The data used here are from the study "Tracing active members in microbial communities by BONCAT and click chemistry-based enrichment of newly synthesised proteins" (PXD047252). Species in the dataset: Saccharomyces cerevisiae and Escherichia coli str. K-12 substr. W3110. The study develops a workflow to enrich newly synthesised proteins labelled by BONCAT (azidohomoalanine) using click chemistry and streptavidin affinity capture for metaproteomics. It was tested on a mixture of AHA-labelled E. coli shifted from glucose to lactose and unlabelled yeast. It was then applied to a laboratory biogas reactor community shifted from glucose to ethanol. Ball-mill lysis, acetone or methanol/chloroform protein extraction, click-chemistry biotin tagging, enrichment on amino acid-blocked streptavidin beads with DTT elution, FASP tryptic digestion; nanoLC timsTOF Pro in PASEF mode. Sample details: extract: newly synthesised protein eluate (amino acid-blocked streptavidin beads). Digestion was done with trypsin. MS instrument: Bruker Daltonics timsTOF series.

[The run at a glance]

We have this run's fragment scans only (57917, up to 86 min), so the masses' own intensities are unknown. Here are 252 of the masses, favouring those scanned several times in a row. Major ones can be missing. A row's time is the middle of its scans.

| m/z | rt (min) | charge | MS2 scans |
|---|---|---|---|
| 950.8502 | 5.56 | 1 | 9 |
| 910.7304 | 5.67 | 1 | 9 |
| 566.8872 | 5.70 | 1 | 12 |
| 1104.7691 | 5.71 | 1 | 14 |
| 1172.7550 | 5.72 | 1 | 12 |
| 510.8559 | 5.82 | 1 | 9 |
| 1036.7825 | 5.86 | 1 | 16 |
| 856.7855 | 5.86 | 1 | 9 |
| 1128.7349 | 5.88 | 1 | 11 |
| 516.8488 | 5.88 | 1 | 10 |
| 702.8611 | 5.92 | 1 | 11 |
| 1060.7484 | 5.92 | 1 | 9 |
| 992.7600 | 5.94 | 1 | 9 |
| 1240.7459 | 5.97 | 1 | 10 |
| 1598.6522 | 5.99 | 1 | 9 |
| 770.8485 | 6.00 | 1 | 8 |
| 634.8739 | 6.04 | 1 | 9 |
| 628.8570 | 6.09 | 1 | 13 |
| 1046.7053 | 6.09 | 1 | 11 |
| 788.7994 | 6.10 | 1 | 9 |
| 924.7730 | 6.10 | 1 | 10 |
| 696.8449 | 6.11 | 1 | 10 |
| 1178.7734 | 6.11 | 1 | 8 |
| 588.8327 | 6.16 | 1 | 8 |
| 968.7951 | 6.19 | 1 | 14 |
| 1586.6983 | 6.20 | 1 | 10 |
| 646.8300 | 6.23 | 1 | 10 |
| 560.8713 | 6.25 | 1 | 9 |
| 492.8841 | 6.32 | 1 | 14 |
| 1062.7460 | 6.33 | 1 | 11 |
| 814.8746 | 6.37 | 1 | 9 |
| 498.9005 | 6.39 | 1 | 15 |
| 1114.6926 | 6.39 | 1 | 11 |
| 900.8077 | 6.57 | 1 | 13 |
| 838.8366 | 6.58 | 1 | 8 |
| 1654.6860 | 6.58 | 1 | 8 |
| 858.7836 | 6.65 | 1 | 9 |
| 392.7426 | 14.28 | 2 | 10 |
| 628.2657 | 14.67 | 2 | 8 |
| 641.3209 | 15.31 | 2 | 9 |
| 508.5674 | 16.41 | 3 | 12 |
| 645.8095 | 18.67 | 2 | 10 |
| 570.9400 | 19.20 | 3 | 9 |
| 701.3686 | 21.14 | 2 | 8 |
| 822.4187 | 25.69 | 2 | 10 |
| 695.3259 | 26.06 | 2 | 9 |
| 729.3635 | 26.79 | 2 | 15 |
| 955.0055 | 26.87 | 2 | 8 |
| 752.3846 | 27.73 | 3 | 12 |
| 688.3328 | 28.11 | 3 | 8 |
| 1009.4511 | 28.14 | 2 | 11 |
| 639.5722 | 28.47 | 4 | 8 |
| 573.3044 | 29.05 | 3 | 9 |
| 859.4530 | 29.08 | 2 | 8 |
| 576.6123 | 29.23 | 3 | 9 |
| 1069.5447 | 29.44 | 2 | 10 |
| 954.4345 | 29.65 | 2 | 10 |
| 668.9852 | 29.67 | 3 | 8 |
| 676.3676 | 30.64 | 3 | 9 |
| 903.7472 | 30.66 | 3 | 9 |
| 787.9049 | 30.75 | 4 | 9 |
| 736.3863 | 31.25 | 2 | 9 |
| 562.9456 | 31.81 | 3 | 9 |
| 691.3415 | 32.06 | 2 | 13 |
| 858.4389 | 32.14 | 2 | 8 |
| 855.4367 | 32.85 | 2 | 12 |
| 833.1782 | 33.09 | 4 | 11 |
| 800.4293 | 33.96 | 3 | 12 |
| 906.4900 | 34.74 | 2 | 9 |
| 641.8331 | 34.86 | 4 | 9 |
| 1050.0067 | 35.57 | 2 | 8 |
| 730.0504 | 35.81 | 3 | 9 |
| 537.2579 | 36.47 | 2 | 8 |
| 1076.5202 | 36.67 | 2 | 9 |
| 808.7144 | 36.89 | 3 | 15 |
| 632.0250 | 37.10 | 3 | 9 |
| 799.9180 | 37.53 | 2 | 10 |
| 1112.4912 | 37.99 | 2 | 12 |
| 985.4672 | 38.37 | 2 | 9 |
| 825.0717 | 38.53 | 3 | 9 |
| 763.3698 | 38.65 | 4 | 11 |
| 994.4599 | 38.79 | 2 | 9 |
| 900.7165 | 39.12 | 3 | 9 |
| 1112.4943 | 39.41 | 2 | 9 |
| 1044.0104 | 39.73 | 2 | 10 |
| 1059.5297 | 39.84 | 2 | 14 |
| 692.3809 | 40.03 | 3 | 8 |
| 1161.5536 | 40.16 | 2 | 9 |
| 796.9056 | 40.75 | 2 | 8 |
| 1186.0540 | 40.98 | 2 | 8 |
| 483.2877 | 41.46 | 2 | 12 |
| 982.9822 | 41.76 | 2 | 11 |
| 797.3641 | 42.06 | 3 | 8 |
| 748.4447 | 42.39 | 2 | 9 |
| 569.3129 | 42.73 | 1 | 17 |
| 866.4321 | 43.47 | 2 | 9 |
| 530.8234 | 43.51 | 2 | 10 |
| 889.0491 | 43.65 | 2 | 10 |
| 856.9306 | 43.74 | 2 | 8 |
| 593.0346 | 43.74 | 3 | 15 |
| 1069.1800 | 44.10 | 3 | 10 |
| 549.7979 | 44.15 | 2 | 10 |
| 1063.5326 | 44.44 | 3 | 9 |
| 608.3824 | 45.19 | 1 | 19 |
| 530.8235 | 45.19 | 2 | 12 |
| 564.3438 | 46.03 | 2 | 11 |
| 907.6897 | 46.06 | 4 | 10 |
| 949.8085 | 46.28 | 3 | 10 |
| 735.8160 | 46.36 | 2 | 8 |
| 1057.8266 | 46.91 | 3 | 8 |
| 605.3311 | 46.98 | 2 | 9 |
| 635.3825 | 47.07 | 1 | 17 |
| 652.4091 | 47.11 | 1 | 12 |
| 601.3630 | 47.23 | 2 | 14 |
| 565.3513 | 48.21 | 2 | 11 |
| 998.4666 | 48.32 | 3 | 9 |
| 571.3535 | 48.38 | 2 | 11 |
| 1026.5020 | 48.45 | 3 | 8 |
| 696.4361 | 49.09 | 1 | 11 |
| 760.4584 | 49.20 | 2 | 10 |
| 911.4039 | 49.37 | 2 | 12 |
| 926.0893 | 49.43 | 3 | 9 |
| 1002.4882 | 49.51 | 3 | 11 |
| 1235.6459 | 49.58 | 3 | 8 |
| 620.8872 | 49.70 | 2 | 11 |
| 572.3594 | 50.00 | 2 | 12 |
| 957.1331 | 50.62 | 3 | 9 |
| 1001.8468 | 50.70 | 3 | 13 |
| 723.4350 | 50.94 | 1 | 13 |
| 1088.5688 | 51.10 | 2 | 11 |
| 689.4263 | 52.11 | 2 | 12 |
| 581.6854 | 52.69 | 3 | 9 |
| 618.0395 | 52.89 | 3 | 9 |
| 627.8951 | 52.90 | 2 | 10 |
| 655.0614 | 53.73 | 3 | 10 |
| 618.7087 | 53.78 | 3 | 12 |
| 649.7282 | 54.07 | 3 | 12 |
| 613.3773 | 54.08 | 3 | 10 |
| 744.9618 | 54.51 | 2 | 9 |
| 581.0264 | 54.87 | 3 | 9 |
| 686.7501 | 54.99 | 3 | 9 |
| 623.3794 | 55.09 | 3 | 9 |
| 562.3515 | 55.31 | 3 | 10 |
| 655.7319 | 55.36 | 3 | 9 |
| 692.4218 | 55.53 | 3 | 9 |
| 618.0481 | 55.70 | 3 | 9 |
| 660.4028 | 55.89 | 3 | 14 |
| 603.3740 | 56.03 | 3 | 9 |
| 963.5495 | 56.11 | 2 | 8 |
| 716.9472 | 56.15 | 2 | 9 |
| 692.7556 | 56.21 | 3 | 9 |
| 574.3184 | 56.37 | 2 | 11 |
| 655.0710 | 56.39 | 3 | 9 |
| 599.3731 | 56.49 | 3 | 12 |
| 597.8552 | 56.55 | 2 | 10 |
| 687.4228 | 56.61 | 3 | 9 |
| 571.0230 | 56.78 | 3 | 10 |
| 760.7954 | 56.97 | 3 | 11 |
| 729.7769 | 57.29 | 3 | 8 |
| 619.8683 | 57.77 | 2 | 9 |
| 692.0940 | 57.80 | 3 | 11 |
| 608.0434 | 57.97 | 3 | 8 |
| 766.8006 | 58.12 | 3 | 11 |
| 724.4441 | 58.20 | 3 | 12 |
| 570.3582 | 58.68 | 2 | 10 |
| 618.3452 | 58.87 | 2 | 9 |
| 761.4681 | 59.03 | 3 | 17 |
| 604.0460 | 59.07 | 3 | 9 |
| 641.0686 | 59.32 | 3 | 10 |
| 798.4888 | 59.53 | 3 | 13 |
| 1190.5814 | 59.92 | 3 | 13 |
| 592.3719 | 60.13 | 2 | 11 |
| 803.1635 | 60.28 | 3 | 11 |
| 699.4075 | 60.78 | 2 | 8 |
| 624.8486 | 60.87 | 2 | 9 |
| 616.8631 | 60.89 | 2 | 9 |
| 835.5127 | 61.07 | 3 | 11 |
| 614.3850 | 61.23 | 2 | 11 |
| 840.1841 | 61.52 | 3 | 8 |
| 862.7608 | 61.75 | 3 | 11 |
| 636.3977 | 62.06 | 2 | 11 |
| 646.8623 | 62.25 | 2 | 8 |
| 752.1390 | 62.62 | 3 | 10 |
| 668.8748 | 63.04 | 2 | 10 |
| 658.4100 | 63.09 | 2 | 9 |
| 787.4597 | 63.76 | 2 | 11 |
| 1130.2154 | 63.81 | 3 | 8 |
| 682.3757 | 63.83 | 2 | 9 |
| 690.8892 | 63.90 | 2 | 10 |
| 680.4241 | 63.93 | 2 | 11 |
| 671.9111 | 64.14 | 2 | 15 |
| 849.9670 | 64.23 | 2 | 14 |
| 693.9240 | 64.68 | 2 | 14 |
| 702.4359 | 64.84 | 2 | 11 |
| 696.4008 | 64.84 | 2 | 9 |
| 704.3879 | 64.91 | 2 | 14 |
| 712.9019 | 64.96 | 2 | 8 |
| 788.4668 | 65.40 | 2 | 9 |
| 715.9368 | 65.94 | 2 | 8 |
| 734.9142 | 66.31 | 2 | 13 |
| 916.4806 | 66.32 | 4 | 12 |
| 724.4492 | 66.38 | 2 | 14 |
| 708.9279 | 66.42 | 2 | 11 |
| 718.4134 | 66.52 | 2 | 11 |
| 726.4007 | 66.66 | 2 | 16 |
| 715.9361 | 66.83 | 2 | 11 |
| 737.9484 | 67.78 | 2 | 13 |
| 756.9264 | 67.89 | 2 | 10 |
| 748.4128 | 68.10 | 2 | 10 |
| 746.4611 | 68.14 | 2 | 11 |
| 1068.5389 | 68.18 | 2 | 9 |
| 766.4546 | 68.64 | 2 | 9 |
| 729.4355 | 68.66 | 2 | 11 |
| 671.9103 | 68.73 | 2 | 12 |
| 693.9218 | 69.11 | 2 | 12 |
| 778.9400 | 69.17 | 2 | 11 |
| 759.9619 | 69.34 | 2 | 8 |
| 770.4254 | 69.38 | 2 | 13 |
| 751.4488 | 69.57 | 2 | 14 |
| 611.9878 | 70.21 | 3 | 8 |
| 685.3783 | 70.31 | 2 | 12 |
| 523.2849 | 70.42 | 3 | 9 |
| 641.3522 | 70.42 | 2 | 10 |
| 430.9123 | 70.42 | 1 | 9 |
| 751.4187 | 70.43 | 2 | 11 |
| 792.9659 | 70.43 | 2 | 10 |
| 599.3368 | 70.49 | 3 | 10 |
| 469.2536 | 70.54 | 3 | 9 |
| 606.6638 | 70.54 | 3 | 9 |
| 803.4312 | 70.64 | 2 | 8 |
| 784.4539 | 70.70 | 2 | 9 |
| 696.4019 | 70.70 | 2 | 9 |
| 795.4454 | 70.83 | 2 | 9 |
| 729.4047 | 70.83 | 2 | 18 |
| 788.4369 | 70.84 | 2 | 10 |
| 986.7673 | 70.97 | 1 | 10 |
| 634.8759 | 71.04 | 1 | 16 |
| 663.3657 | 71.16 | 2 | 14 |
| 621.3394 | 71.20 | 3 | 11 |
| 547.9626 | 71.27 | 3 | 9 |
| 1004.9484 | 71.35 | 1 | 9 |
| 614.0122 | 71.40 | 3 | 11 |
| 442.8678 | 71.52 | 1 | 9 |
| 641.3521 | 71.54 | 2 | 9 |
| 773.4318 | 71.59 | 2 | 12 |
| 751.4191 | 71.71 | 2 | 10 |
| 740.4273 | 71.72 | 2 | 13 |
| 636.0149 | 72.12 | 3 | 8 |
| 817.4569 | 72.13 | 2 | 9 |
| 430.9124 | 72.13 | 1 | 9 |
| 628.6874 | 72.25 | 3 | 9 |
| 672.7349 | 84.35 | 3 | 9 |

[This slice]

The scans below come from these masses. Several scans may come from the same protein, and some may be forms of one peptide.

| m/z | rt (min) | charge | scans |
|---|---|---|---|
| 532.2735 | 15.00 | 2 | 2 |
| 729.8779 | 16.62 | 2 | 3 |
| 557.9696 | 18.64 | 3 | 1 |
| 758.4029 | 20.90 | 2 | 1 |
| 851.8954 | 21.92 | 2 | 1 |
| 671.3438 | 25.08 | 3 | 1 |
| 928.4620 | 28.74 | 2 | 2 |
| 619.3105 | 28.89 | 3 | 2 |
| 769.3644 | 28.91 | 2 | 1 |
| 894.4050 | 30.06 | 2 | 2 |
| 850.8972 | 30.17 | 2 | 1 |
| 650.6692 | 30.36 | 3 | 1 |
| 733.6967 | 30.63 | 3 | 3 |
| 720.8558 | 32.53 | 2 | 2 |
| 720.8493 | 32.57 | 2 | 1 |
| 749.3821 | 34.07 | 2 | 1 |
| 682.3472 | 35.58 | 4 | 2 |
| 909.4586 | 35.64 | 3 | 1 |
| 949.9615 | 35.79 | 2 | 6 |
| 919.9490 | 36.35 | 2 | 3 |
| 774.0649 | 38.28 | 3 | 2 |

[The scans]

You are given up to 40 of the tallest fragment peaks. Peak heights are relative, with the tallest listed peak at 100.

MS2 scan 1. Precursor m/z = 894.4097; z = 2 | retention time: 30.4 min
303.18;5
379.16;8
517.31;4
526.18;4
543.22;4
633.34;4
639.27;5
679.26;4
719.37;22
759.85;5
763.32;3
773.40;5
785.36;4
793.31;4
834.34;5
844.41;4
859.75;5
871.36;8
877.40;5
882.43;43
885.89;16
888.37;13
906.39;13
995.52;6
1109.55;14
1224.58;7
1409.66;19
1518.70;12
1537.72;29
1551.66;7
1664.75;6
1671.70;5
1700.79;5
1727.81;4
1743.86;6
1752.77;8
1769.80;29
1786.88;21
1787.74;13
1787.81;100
Interpretation: SYQGQDNIYSDLTAGR
Estimated confidence: secure
Peak assignments:
y3	303.18
b3	379.16
y5	517.31
b6	679.26
y7	719.37
b7	793.31
y8	882.43
prec-NH3²⁺	885.89
b8-H2O	888.37
b8	906.39
y9	995.52
y10	1109.55
y11	1224.58
y13	1409.66
y14	1537.72
y15	1700.79
prec	1787.81

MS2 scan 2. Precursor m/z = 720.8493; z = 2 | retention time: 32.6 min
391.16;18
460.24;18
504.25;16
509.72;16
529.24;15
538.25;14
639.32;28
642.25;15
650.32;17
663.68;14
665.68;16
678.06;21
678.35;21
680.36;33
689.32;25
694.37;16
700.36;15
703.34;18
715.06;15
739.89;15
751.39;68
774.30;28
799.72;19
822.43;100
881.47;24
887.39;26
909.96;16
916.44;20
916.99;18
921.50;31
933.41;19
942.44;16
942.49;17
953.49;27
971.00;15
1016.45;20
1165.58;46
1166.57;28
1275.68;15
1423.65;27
Interpretation: FQDEVAASEGFLK
Estimated confidence: secure
Peak assignments:
b3	391.16
y6	680.36
y7	751.39
y8	822.43
y9	921.50
y11	1165.58

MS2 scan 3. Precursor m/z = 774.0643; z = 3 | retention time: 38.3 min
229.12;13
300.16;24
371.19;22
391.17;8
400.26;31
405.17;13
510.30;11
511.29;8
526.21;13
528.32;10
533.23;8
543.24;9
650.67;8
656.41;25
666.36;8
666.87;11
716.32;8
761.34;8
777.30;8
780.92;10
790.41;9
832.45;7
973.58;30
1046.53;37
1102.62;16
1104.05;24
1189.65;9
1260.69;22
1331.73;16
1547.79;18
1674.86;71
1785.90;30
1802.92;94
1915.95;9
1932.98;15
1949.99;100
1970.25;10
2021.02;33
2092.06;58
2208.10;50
Interpretation: IDAAFQDEVAASEGFLKQPVGK
Estimated confidence: secure
Peak assignments:
b2	229.12
b3	300.16
b4	371.19
y4	400.26
internal-DAAF	405.17
y5-NH3	511.29
y5	528.32
y6	656.41
y13²⁺	666.36
y13²⁺ iso1	666.87
b7	761.34
y9	973.58
y20²⁺	1046.53
y10	1102.62
y21²⁺	1104.05
y11	1189.65
y12	1260.69
y13	1331.73
y16	1674.86
y17-NH3	1785.90
y17	1802.92
y18-NH3	1932.98
y18	1949.99
y19	2021.02
y20	2092.06

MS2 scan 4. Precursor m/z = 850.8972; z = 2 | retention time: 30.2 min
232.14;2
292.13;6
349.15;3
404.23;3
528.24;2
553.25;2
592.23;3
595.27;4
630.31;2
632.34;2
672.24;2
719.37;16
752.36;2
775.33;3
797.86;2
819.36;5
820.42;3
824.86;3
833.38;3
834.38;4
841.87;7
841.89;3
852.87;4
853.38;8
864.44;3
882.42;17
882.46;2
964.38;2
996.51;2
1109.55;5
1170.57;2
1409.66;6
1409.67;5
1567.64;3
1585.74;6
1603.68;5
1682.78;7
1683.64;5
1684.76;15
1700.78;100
Compared with scan 1, this peptide measures about 87.03 Da lighter. The peaks in common include scan 1's y7, y8, y10 and y13. Shifted by that mass: scan 1's b3 to 292.13 (b2 here), b6 to 592.23 (b5 here), b8 to 819.36 (b7 here).
Interpretation: YQGQDNIYSDLTAGR
Estimated confidence: secure
Peak assignments:
y2	232.14
b2	292.13
b3	349.15
y4	404.23
b5	592.23
y6	632.34
y7	719.37
b7	819.36
prec-H2O²⁺	841.89
y8	882.42
y10	1109.55
y13	1409.66
prec	1700.78

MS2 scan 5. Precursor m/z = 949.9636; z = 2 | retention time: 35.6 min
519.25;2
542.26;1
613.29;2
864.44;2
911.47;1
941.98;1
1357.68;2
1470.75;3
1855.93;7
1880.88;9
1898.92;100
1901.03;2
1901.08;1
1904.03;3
Interpretation: (carb)-QQEIAFTDKLYAADSR
Estimated confidence: uncertain
Peak assignments:
y5	519.25
b4	542.26
b5	613.29
y15²⁺	864.44
y12	1357.68
y13	1470.75
prec	1898.92

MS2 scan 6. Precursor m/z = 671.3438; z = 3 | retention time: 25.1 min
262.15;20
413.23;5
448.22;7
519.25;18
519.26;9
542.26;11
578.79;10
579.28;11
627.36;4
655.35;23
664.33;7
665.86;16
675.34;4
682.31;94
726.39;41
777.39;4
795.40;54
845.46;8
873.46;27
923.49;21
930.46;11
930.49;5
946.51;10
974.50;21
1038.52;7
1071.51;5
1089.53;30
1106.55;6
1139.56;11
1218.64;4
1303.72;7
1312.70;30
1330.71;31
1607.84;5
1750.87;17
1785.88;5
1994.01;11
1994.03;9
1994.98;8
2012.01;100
Interpretation: RQQEIAFTDKLYAADSR
Estimated confidence: secure
Peak assignments:
y2	262.15
b3	413.23
y4	448.22
y5	519.25
b4	542.26
a5	627.36
b5	655.35
b11²⁺	665.86
y6	682.31
b6	726.39
y7-H2O	777.39
y7	795.40
a7	845.46
b7	873.46
y8	923.49
a8	946.51
b8	974.50
y9	1038.52
b9	1089.53
y10	1139.56
b11-H2O	1312.70
b11	1330.71
b15	1750.87
prec	2012.01

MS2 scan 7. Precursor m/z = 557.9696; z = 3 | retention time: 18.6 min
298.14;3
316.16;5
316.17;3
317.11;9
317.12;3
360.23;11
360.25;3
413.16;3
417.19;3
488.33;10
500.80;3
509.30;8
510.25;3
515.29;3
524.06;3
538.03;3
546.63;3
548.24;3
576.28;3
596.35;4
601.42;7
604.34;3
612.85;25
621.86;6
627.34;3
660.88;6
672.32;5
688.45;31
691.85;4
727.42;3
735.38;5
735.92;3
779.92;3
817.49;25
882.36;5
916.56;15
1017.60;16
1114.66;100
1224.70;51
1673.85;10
Interpretation: NSDIQPTVESLKGKR
Estimated confidence: secure
Peak assignments:
b3	317.11
y3	360.23
b4-NH3	413.16
y4	488.33
y9²⁺	509.30
y5	601.42
y11-H2O²⁺	612.85
y11²⁺	621.86
y6	688.45
y13²⁺	735.92
y7	817.49
y8	916.56
y9	1017.60
y10	1114.66
y11-H2O	1224.70

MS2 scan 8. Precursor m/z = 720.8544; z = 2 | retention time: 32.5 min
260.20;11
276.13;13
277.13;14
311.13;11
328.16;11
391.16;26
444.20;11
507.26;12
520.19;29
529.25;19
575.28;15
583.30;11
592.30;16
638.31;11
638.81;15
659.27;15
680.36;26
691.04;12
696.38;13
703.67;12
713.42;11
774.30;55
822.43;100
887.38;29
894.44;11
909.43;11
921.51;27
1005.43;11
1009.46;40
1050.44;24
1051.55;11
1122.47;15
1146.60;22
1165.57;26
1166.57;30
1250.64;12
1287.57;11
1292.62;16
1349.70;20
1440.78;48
Same precursor as scan 2 and at about the same time. The peaks in common include scan 2's b3, y6, y8, y9 and y11.
Interpretation: FQDEVAASEGFLK
Estimated confidence: secure
Peak assignments:
y2	260.20
b2	276.13
b3	391.16
b4	520.19
y11²⁺	583.30
y12-H2O²⁺	638.31
y12-NH3²⁺	638.81
y6	680.36
y8	822.43
y9	921.51
y11	1165.57
y11 iso1	1166.57

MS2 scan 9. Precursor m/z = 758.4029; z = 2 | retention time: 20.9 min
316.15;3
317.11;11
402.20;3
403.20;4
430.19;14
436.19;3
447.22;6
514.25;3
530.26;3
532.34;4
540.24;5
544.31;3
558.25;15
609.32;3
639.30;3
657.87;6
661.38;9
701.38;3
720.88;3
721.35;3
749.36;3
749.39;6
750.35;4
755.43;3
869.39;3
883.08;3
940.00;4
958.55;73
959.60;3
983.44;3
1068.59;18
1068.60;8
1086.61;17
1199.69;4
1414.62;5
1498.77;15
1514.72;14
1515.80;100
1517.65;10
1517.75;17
Compared with scan 7, the neutral mass is about 156.10 Da lighter. Recurring here: scan 7's b3. Moved by the same mass, divided by the ion's charge: that scan's y6 to 532.34 (y5 here), y7 to 661.38 (y6 here), y10 to 958.55 (y9 here), y13²⁺ to 657.87 (y12²⁺ here).
Interpretation: NSDIQPTVESLKGK
Estimated confidence: secure
Peak assignments:
b3	317.11
a4	402.20
b4	430.19
internal-PTVES	514.25
y5	532.34
b5-H2O	540.24
b5	558.25
y12²⁺	657.87
y6	661.38
y13²⁺	701.38
prec-H2O²⁺	749.39
y9	958.55
y10-H2O	1068.60
y10	1086.61
y11	1199.69
prec	1515.80

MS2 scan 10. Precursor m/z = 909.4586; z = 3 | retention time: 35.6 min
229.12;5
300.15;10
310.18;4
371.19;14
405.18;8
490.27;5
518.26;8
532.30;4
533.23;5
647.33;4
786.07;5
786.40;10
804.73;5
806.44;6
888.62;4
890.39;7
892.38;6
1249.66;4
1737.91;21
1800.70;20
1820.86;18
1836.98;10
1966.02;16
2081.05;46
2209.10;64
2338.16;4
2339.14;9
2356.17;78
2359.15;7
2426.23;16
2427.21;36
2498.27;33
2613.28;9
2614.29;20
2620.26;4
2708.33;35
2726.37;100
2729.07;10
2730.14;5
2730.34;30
Compared with scan 3, the neutral mass is about 406.18 Da heavier. Recurring here: that scan's b2, b3 and b4. Moved by the same mass: scan 3's y4 to 806.44 (y7 here), y13 to 1737.91 (y16 here), y16 to 2081.05 (y19 here), y17 to 2209.10 (y20 here), y18 to 2356.17 (y21 here).
Interpretation: IDAAFQDEVAASEGFLKQPVGKDYK
Estimated confidence: probable
Peak assignments:
b2	229.12
b3	300.15
y2	310.18
b4	371.19
internal-DAAF	405.18
a5	490.27
b5	518.26
y7	806.44
b8	890.39
y16	1737.91
y17	1836.98
y18	1966.02
y19	2081.05
y20	2209.10
y21-H2O	2338.16
y21-NH3	2339.14
y21	2356.17
y22	2427.21
y23	2498.27
y24	2613.28
y24 iso1	2614.29
prec	2726.37

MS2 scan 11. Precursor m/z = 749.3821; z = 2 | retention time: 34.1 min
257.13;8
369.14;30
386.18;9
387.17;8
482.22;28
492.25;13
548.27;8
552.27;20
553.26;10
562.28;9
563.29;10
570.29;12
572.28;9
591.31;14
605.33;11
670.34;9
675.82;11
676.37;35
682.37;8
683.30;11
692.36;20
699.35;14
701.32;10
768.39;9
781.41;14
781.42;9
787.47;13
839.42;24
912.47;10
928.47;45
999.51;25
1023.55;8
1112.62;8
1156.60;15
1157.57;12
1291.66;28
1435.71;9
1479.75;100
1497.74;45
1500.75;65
Interpretation: QQEIAFTDKLYAA
Estimated confidence: probable
Peak assignments:
b2	257.13
b3-NH3	369.14
b4-NH3	482.22
internal-FTDK	492.25
b5-H2O	552.27
b5-NH3	553.26
b5	570.29
b6-H2O	699.35
y7	781.41
y8	928.47
y9	999.51
y10	1112.62
b10-H2O	1156.60
b10-NH3	1157.57

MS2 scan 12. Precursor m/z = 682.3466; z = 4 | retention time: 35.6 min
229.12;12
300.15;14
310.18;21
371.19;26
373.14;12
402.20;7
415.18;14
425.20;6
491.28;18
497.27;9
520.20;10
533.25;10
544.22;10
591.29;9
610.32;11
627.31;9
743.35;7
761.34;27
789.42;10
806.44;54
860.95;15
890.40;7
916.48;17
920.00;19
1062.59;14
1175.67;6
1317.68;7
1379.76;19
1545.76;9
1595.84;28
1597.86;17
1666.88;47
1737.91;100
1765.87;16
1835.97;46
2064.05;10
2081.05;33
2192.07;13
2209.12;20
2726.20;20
Same neutral mass as scan 10, at another charge and at about the same time. Recurring here: that scan's b3, b4, b8, y2, y7, y16, y19 and y20.
Interpretation: IDAAFQDEVAASEGFLKQPVGKDYK
Estimated confidence: secure
Peak assignments:
b2	229.12
b3	300.15
y2	310.18
b4	371.19
y3	425.20
internal-FQDE	520.20
y5	610.32
b7	761.34
y7-NH3	789.42
y7	806.44
y16-NH3²⁺	860.95
b8	890.40
y8-H2O	916.48
y9	1062.59
y10	1175.67
y12	1379.76
y14	1595.84
y15	1666.88
y16	1737.91
y19-NH3	2064.05
y19	2081.05
y20-NH3	2192.07
y20	2209.12

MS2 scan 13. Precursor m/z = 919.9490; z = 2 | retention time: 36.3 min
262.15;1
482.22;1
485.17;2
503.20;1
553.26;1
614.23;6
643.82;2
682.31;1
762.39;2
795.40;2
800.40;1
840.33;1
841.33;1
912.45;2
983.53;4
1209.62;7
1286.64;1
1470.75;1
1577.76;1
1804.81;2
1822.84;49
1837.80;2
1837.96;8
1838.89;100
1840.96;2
Relative to scan 6, this peptide measures about 173.13 Da lighter. Recurring here: that scan's y2, y6 and y7. Moved by the same mass: that scan's b5 to 482.22 (b4 here), b6 to 553.26 (b5 here), b15 to 1577.76 (b14 here).
Interpretation: (pyro)-QQEIAFTDKLYAADSR
Estimated confidence: probable
Peak assignments:
y2	262.15
b4	482.22
b5	553.26
y11²⁺	643.82
y6	682.31
y7	795.40
y14²⁺	800.40
y11	1286.64
y13	1470.75
b14	1577.76
prec	1838.89

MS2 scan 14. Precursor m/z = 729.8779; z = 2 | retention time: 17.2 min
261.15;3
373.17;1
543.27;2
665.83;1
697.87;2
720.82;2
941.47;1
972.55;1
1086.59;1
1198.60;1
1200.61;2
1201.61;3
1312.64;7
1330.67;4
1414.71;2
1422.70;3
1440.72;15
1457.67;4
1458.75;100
Interpretation: KEDNELREALNK
Estimated confidence: secure
Peak assignments:
y2	261.15
b3	373.17
b9²⁺	543.27
y11²⁺	665.83
y8	972.55
y9	1086.59
b10	1198.60
y10	1201.61
b11	1312.64
y11	1330.67
prec	1458.75

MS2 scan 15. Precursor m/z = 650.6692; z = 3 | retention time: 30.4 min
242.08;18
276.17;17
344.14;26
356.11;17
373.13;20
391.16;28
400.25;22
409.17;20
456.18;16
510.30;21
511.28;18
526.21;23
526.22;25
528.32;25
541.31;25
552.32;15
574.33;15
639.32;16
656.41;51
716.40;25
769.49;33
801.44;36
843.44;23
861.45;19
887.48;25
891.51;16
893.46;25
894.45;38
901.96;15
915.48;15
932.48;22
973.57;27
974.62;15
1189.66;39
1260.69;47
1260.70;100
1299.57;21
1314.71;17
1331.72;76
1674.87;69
Relative to scan 3, the neutral mass is about 370.19 Da lighter. Recurring here: that scan's y4, y5, y6, y9, y11, y12, y13 and y16. Shifted by that mass: that scan's b7 to 391.16 (b3 here).
Interpretation: FQDEVAASEGFLKQPVGK
Estimated confidence: secure
Peak assignments:
internal-DEV	344.14
internal-QDE	373.13
b3	391.16
y4	400.25
y5-NH3	511.28
y5	528.32
y6	656.41
y7	769.49
y17-NH3²⁺	893.46
y17²⁺	901.96
y9	973.57
y11	1189.66
y12	1260.69
y13-NH3	1314.71
y13	1331.72
y16	1674.87

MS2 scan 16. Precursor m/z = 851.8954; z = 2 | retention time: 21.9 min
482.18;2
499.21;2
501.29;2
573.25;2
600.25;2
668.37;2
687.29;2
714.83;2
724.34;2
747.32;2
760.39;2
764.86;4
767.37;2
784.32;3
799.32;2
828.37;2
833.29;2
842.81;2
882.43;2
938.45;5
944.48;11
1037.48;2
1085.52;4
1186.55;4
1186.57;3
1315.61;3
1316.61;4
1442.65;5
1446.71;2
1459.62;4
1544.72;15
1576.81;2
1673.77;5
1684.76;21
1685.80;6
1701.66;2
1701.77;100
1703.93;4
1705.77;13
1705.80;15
Interpretation: GTTQETFGNEHWAPK
Estimated confidence: secure
Peak assignments:
b5-H2O	499.21
y8	938.45
y9	1085.52
y10	1186.57
y11	1315.61
y11 iso1	1316.61
b13	1459.62
y13	1544.72

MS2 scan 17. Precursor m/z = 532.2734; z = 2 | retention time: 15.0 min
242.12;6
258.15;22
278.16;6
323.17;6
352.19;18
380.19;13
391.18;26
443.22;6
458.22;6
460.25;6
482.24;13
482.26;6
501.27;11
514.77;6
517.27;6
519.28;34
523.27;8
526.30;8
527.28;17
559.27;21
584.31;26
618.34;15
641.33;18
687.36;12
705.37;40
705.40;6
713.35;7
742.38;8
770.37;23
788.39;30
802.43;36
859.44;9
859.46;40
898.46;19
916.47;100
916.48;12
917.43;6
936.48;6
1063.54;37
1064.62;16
Interpretation: FGGPSVKDEK
Estimated confidence: secure
Peak assignments:
y2-H2O	258.15
y3	391.18
y4-H2O	501.27
y4	519.28
prec-H2O²⁺	523.27
internal-PSVKD	527.28
y5	618.34
y6-H2O	687.36
y6	705.37
b8	788.39
y7	802.43
y8	859.46
y9-H2O	898.46
y9	916.47
b9	917.43
prec	1063.54

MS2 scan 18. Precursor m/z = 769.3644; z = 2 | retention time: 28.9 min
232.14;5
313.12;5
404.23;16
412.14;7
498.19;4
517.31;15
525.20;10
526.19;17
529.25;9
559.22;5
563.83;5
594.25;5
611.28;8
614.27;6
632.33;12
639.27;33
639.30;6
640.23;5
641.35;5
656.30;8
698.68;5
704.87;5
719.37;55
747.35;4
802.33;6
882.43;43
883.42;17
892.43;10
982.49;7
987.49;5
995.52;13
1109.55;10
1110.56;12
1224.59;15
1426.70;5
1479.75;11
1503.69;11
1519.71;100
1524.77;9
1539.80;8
Relative to scan 4, this peptide measures about 163.07 Da lighter. Recurring here: scan 4's y2, y4, y6, y7, y8 and y10. Moved by the same mass: that scan's b7 to 656.30 (b6 here).
Interpretation: QGQDNIYSDLTAGR
Estimated confidence: secure
Peak assignments:
y2	232.14
y4	404.23
b4-NH3	412.14
y5	517.31
b5-H2O	525.20
b5-NH3	526.19
y6	632.33
b6-NH3	639.27
b6	656.30
y7	719.37
b7-NH3	802.33
y8	882.43
y9	995.52
y10	1109.55
y10 iso1	1110.56
y11	1224.59

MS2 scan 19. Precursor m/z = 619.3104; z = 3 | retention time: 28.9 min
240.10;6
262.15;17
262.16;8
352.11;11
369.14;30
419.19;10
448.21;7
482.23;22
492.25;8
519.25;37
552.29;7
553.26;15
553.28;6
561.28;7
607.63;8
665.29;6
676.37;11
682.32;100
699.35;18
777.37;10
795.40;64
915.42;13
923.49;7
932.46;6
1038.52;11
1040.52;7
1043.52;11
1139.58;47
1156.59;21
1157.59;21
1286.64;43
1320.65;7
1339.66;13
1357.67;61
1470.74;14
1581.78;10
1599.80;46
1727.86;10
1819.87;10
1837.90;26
Relative to scan 13, the neutral mass is about 17.03 Da heavier. Recurring here: scan 13's y2, y6, y7, y11 and y13.
Interpretation: QQEIAFTDKLYAADSR
Estimated confidence: secure
Peak assignments:
b2-NH3	240.10
y2	262.15
b3-NH3	369.14
y4	448.21
b4-NH3	482.23
y5	519.25
b5-H2O	552.29
b5-NH3	553.26
y10-H2O²⁺	561.28
y6-NH3	665.29
y6	682.32
b6-H2O	699.35
y7	795.40
b8-H2O	915.42
y8	923.49
y9	1038.52
b9-H2O	1043.52
y10	1139.58
b10-H2O	1156.59
b10-NH3	1157.59
y11	1286.64
b11-NH3	1320.65
y12-H2O	1339.66
y12	1357.67
y13	1470.74
y14-H2O	1581.78
y14	1599.80
y15	1727.86

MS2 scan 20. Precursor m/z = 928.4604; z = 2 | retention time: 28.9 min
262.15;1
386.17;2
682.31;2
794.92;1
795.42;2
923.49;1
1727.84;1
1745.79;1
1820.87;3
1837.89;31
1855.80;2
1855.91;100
Same neutral mass as scan 19, at another charge and at about the same time. Shared peaks include scan 19's y2, y6, y8 and y15.
Interpretation: QQEIAFTDKLYAADSR
Estimated confidence: probable
Peak assignments:
y2	262.15
b3	386.17
y6	682.31
y8	923.49
y15	1727.84
prec	1855.91

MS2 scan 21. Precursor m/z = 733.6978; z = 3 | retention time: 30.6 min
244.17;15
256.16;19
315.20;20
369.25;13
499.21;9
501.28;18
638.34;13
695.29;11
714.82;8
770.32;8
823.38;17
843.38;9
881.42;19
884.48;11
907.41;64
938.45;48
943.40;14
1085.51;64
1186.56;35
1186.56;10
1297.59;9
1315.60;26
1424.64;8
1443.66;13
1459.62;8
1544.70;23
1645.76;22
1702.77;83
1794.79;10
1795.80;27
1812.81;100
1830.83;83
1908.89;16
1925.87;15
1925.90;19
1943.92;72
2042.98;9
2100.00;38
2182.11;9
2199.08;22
Against scan 16, this peptide measures about 496.30 Da heavier. Recurring here: scan 16's y8, y9, y10, y11 and y13.
Interpretation: VGVLQGTTQETFGNEHWAPK
Estimated confidence: secure
Peak assignments:
y2	244.17
b3	256.16
y3	315.20
b4	369.25
y4	501.28
y5	638.34
y14²⁺	823.38
y15-NH3²⁺	843.38
y7	881.42
b9	884.48
y16-NH3²⁺	907.41
y8	938.45
y9	1085.51
y10	1186.56
y11-H2O	1297.59
y11	1315.60
y12	1443.66
y13	1544.70
y14	1645.76
y15	1702.77
y16-H2O	1812.81
y16	1830.83
y17-H2O	1925.90
y17	1943.92
y18	2042.98
y19	2100.00
prec	2199.08

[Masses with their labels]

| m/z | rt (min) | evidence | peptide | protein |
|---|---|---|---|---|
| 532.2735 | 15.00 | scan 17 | FGGPSVKDEK | hisJ |
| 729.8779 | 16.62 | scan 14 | KEDNELREALNK | hisJ |
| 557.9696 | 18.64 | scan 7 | NSDIQPTVESLKGKR | hisJ |
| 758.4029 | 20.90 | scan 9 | NSDIQPTVESLKGK | hisJ |
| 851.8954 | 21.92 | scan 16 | GTTQETFGNEHWAPK | hisJ |
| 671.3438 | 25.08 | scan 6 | RQQEIAFTDKLYAADSR | hisJ |
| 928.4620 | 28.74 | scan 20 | QQEIAFTDKLYAADSR | hisJ |
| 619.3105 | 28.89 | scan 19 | QQEIAFTDKLYAADSR | hisJ |
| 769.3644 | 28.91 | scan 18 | QGQDNIYSDLTAGR | hisJ |
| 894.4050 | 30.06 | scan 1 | SYQGQDNIYSDLTAGR | hisJ |
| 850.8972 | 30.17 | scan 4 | YQGQDNIYSDLTAGR | hisJ |
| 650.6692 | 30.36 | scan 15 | FQDEVAASEGFLKQPVGK | hisJ |
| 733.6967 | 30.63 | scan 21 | VGVLQGTTQETFGNEHWAPK | hisJ |
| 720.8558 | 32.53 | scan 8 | FQDEVAASEGFLK | hisJ |
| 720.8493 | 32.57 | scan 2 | FQDEVAASEGFLK | hisJ |
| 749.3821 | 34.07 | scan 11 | QQEIAFTDKLYAA | hisJ |
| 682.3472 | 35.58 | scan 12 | IDAAFQDEVAASEGFLKQPVGKDYK | hisJ |
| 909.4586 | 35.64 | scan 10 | IDAAFQDEVAASEGFLKQPVGKDYK | hisJ |
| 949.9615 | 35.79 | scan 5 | (carb)-QQEIAFTDKLYAADSR (only a guess) | hisJ, if the peptide is right |
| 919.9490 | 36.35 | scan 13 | (pyro)-QQEIAFTDKLYAADSR | hisJ |
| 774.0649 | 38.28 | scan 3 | IDAAFQDEVAASEGFLKQPVGK | hisJ |

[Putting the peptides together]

- Scans 1, 2, 3, 4, 6, 7, 8, 9, 10, 11, 12, 13, 14, 15, 16, 17, 18, 19, 20 and 21: 16 peptides of Histidine-binding periplasmic protein (hisJ, P0AEU2). These scans cover residues 99-115, 121-155, 161-211 and 223-234 of its 260 residues. Scan 5 may belong here too.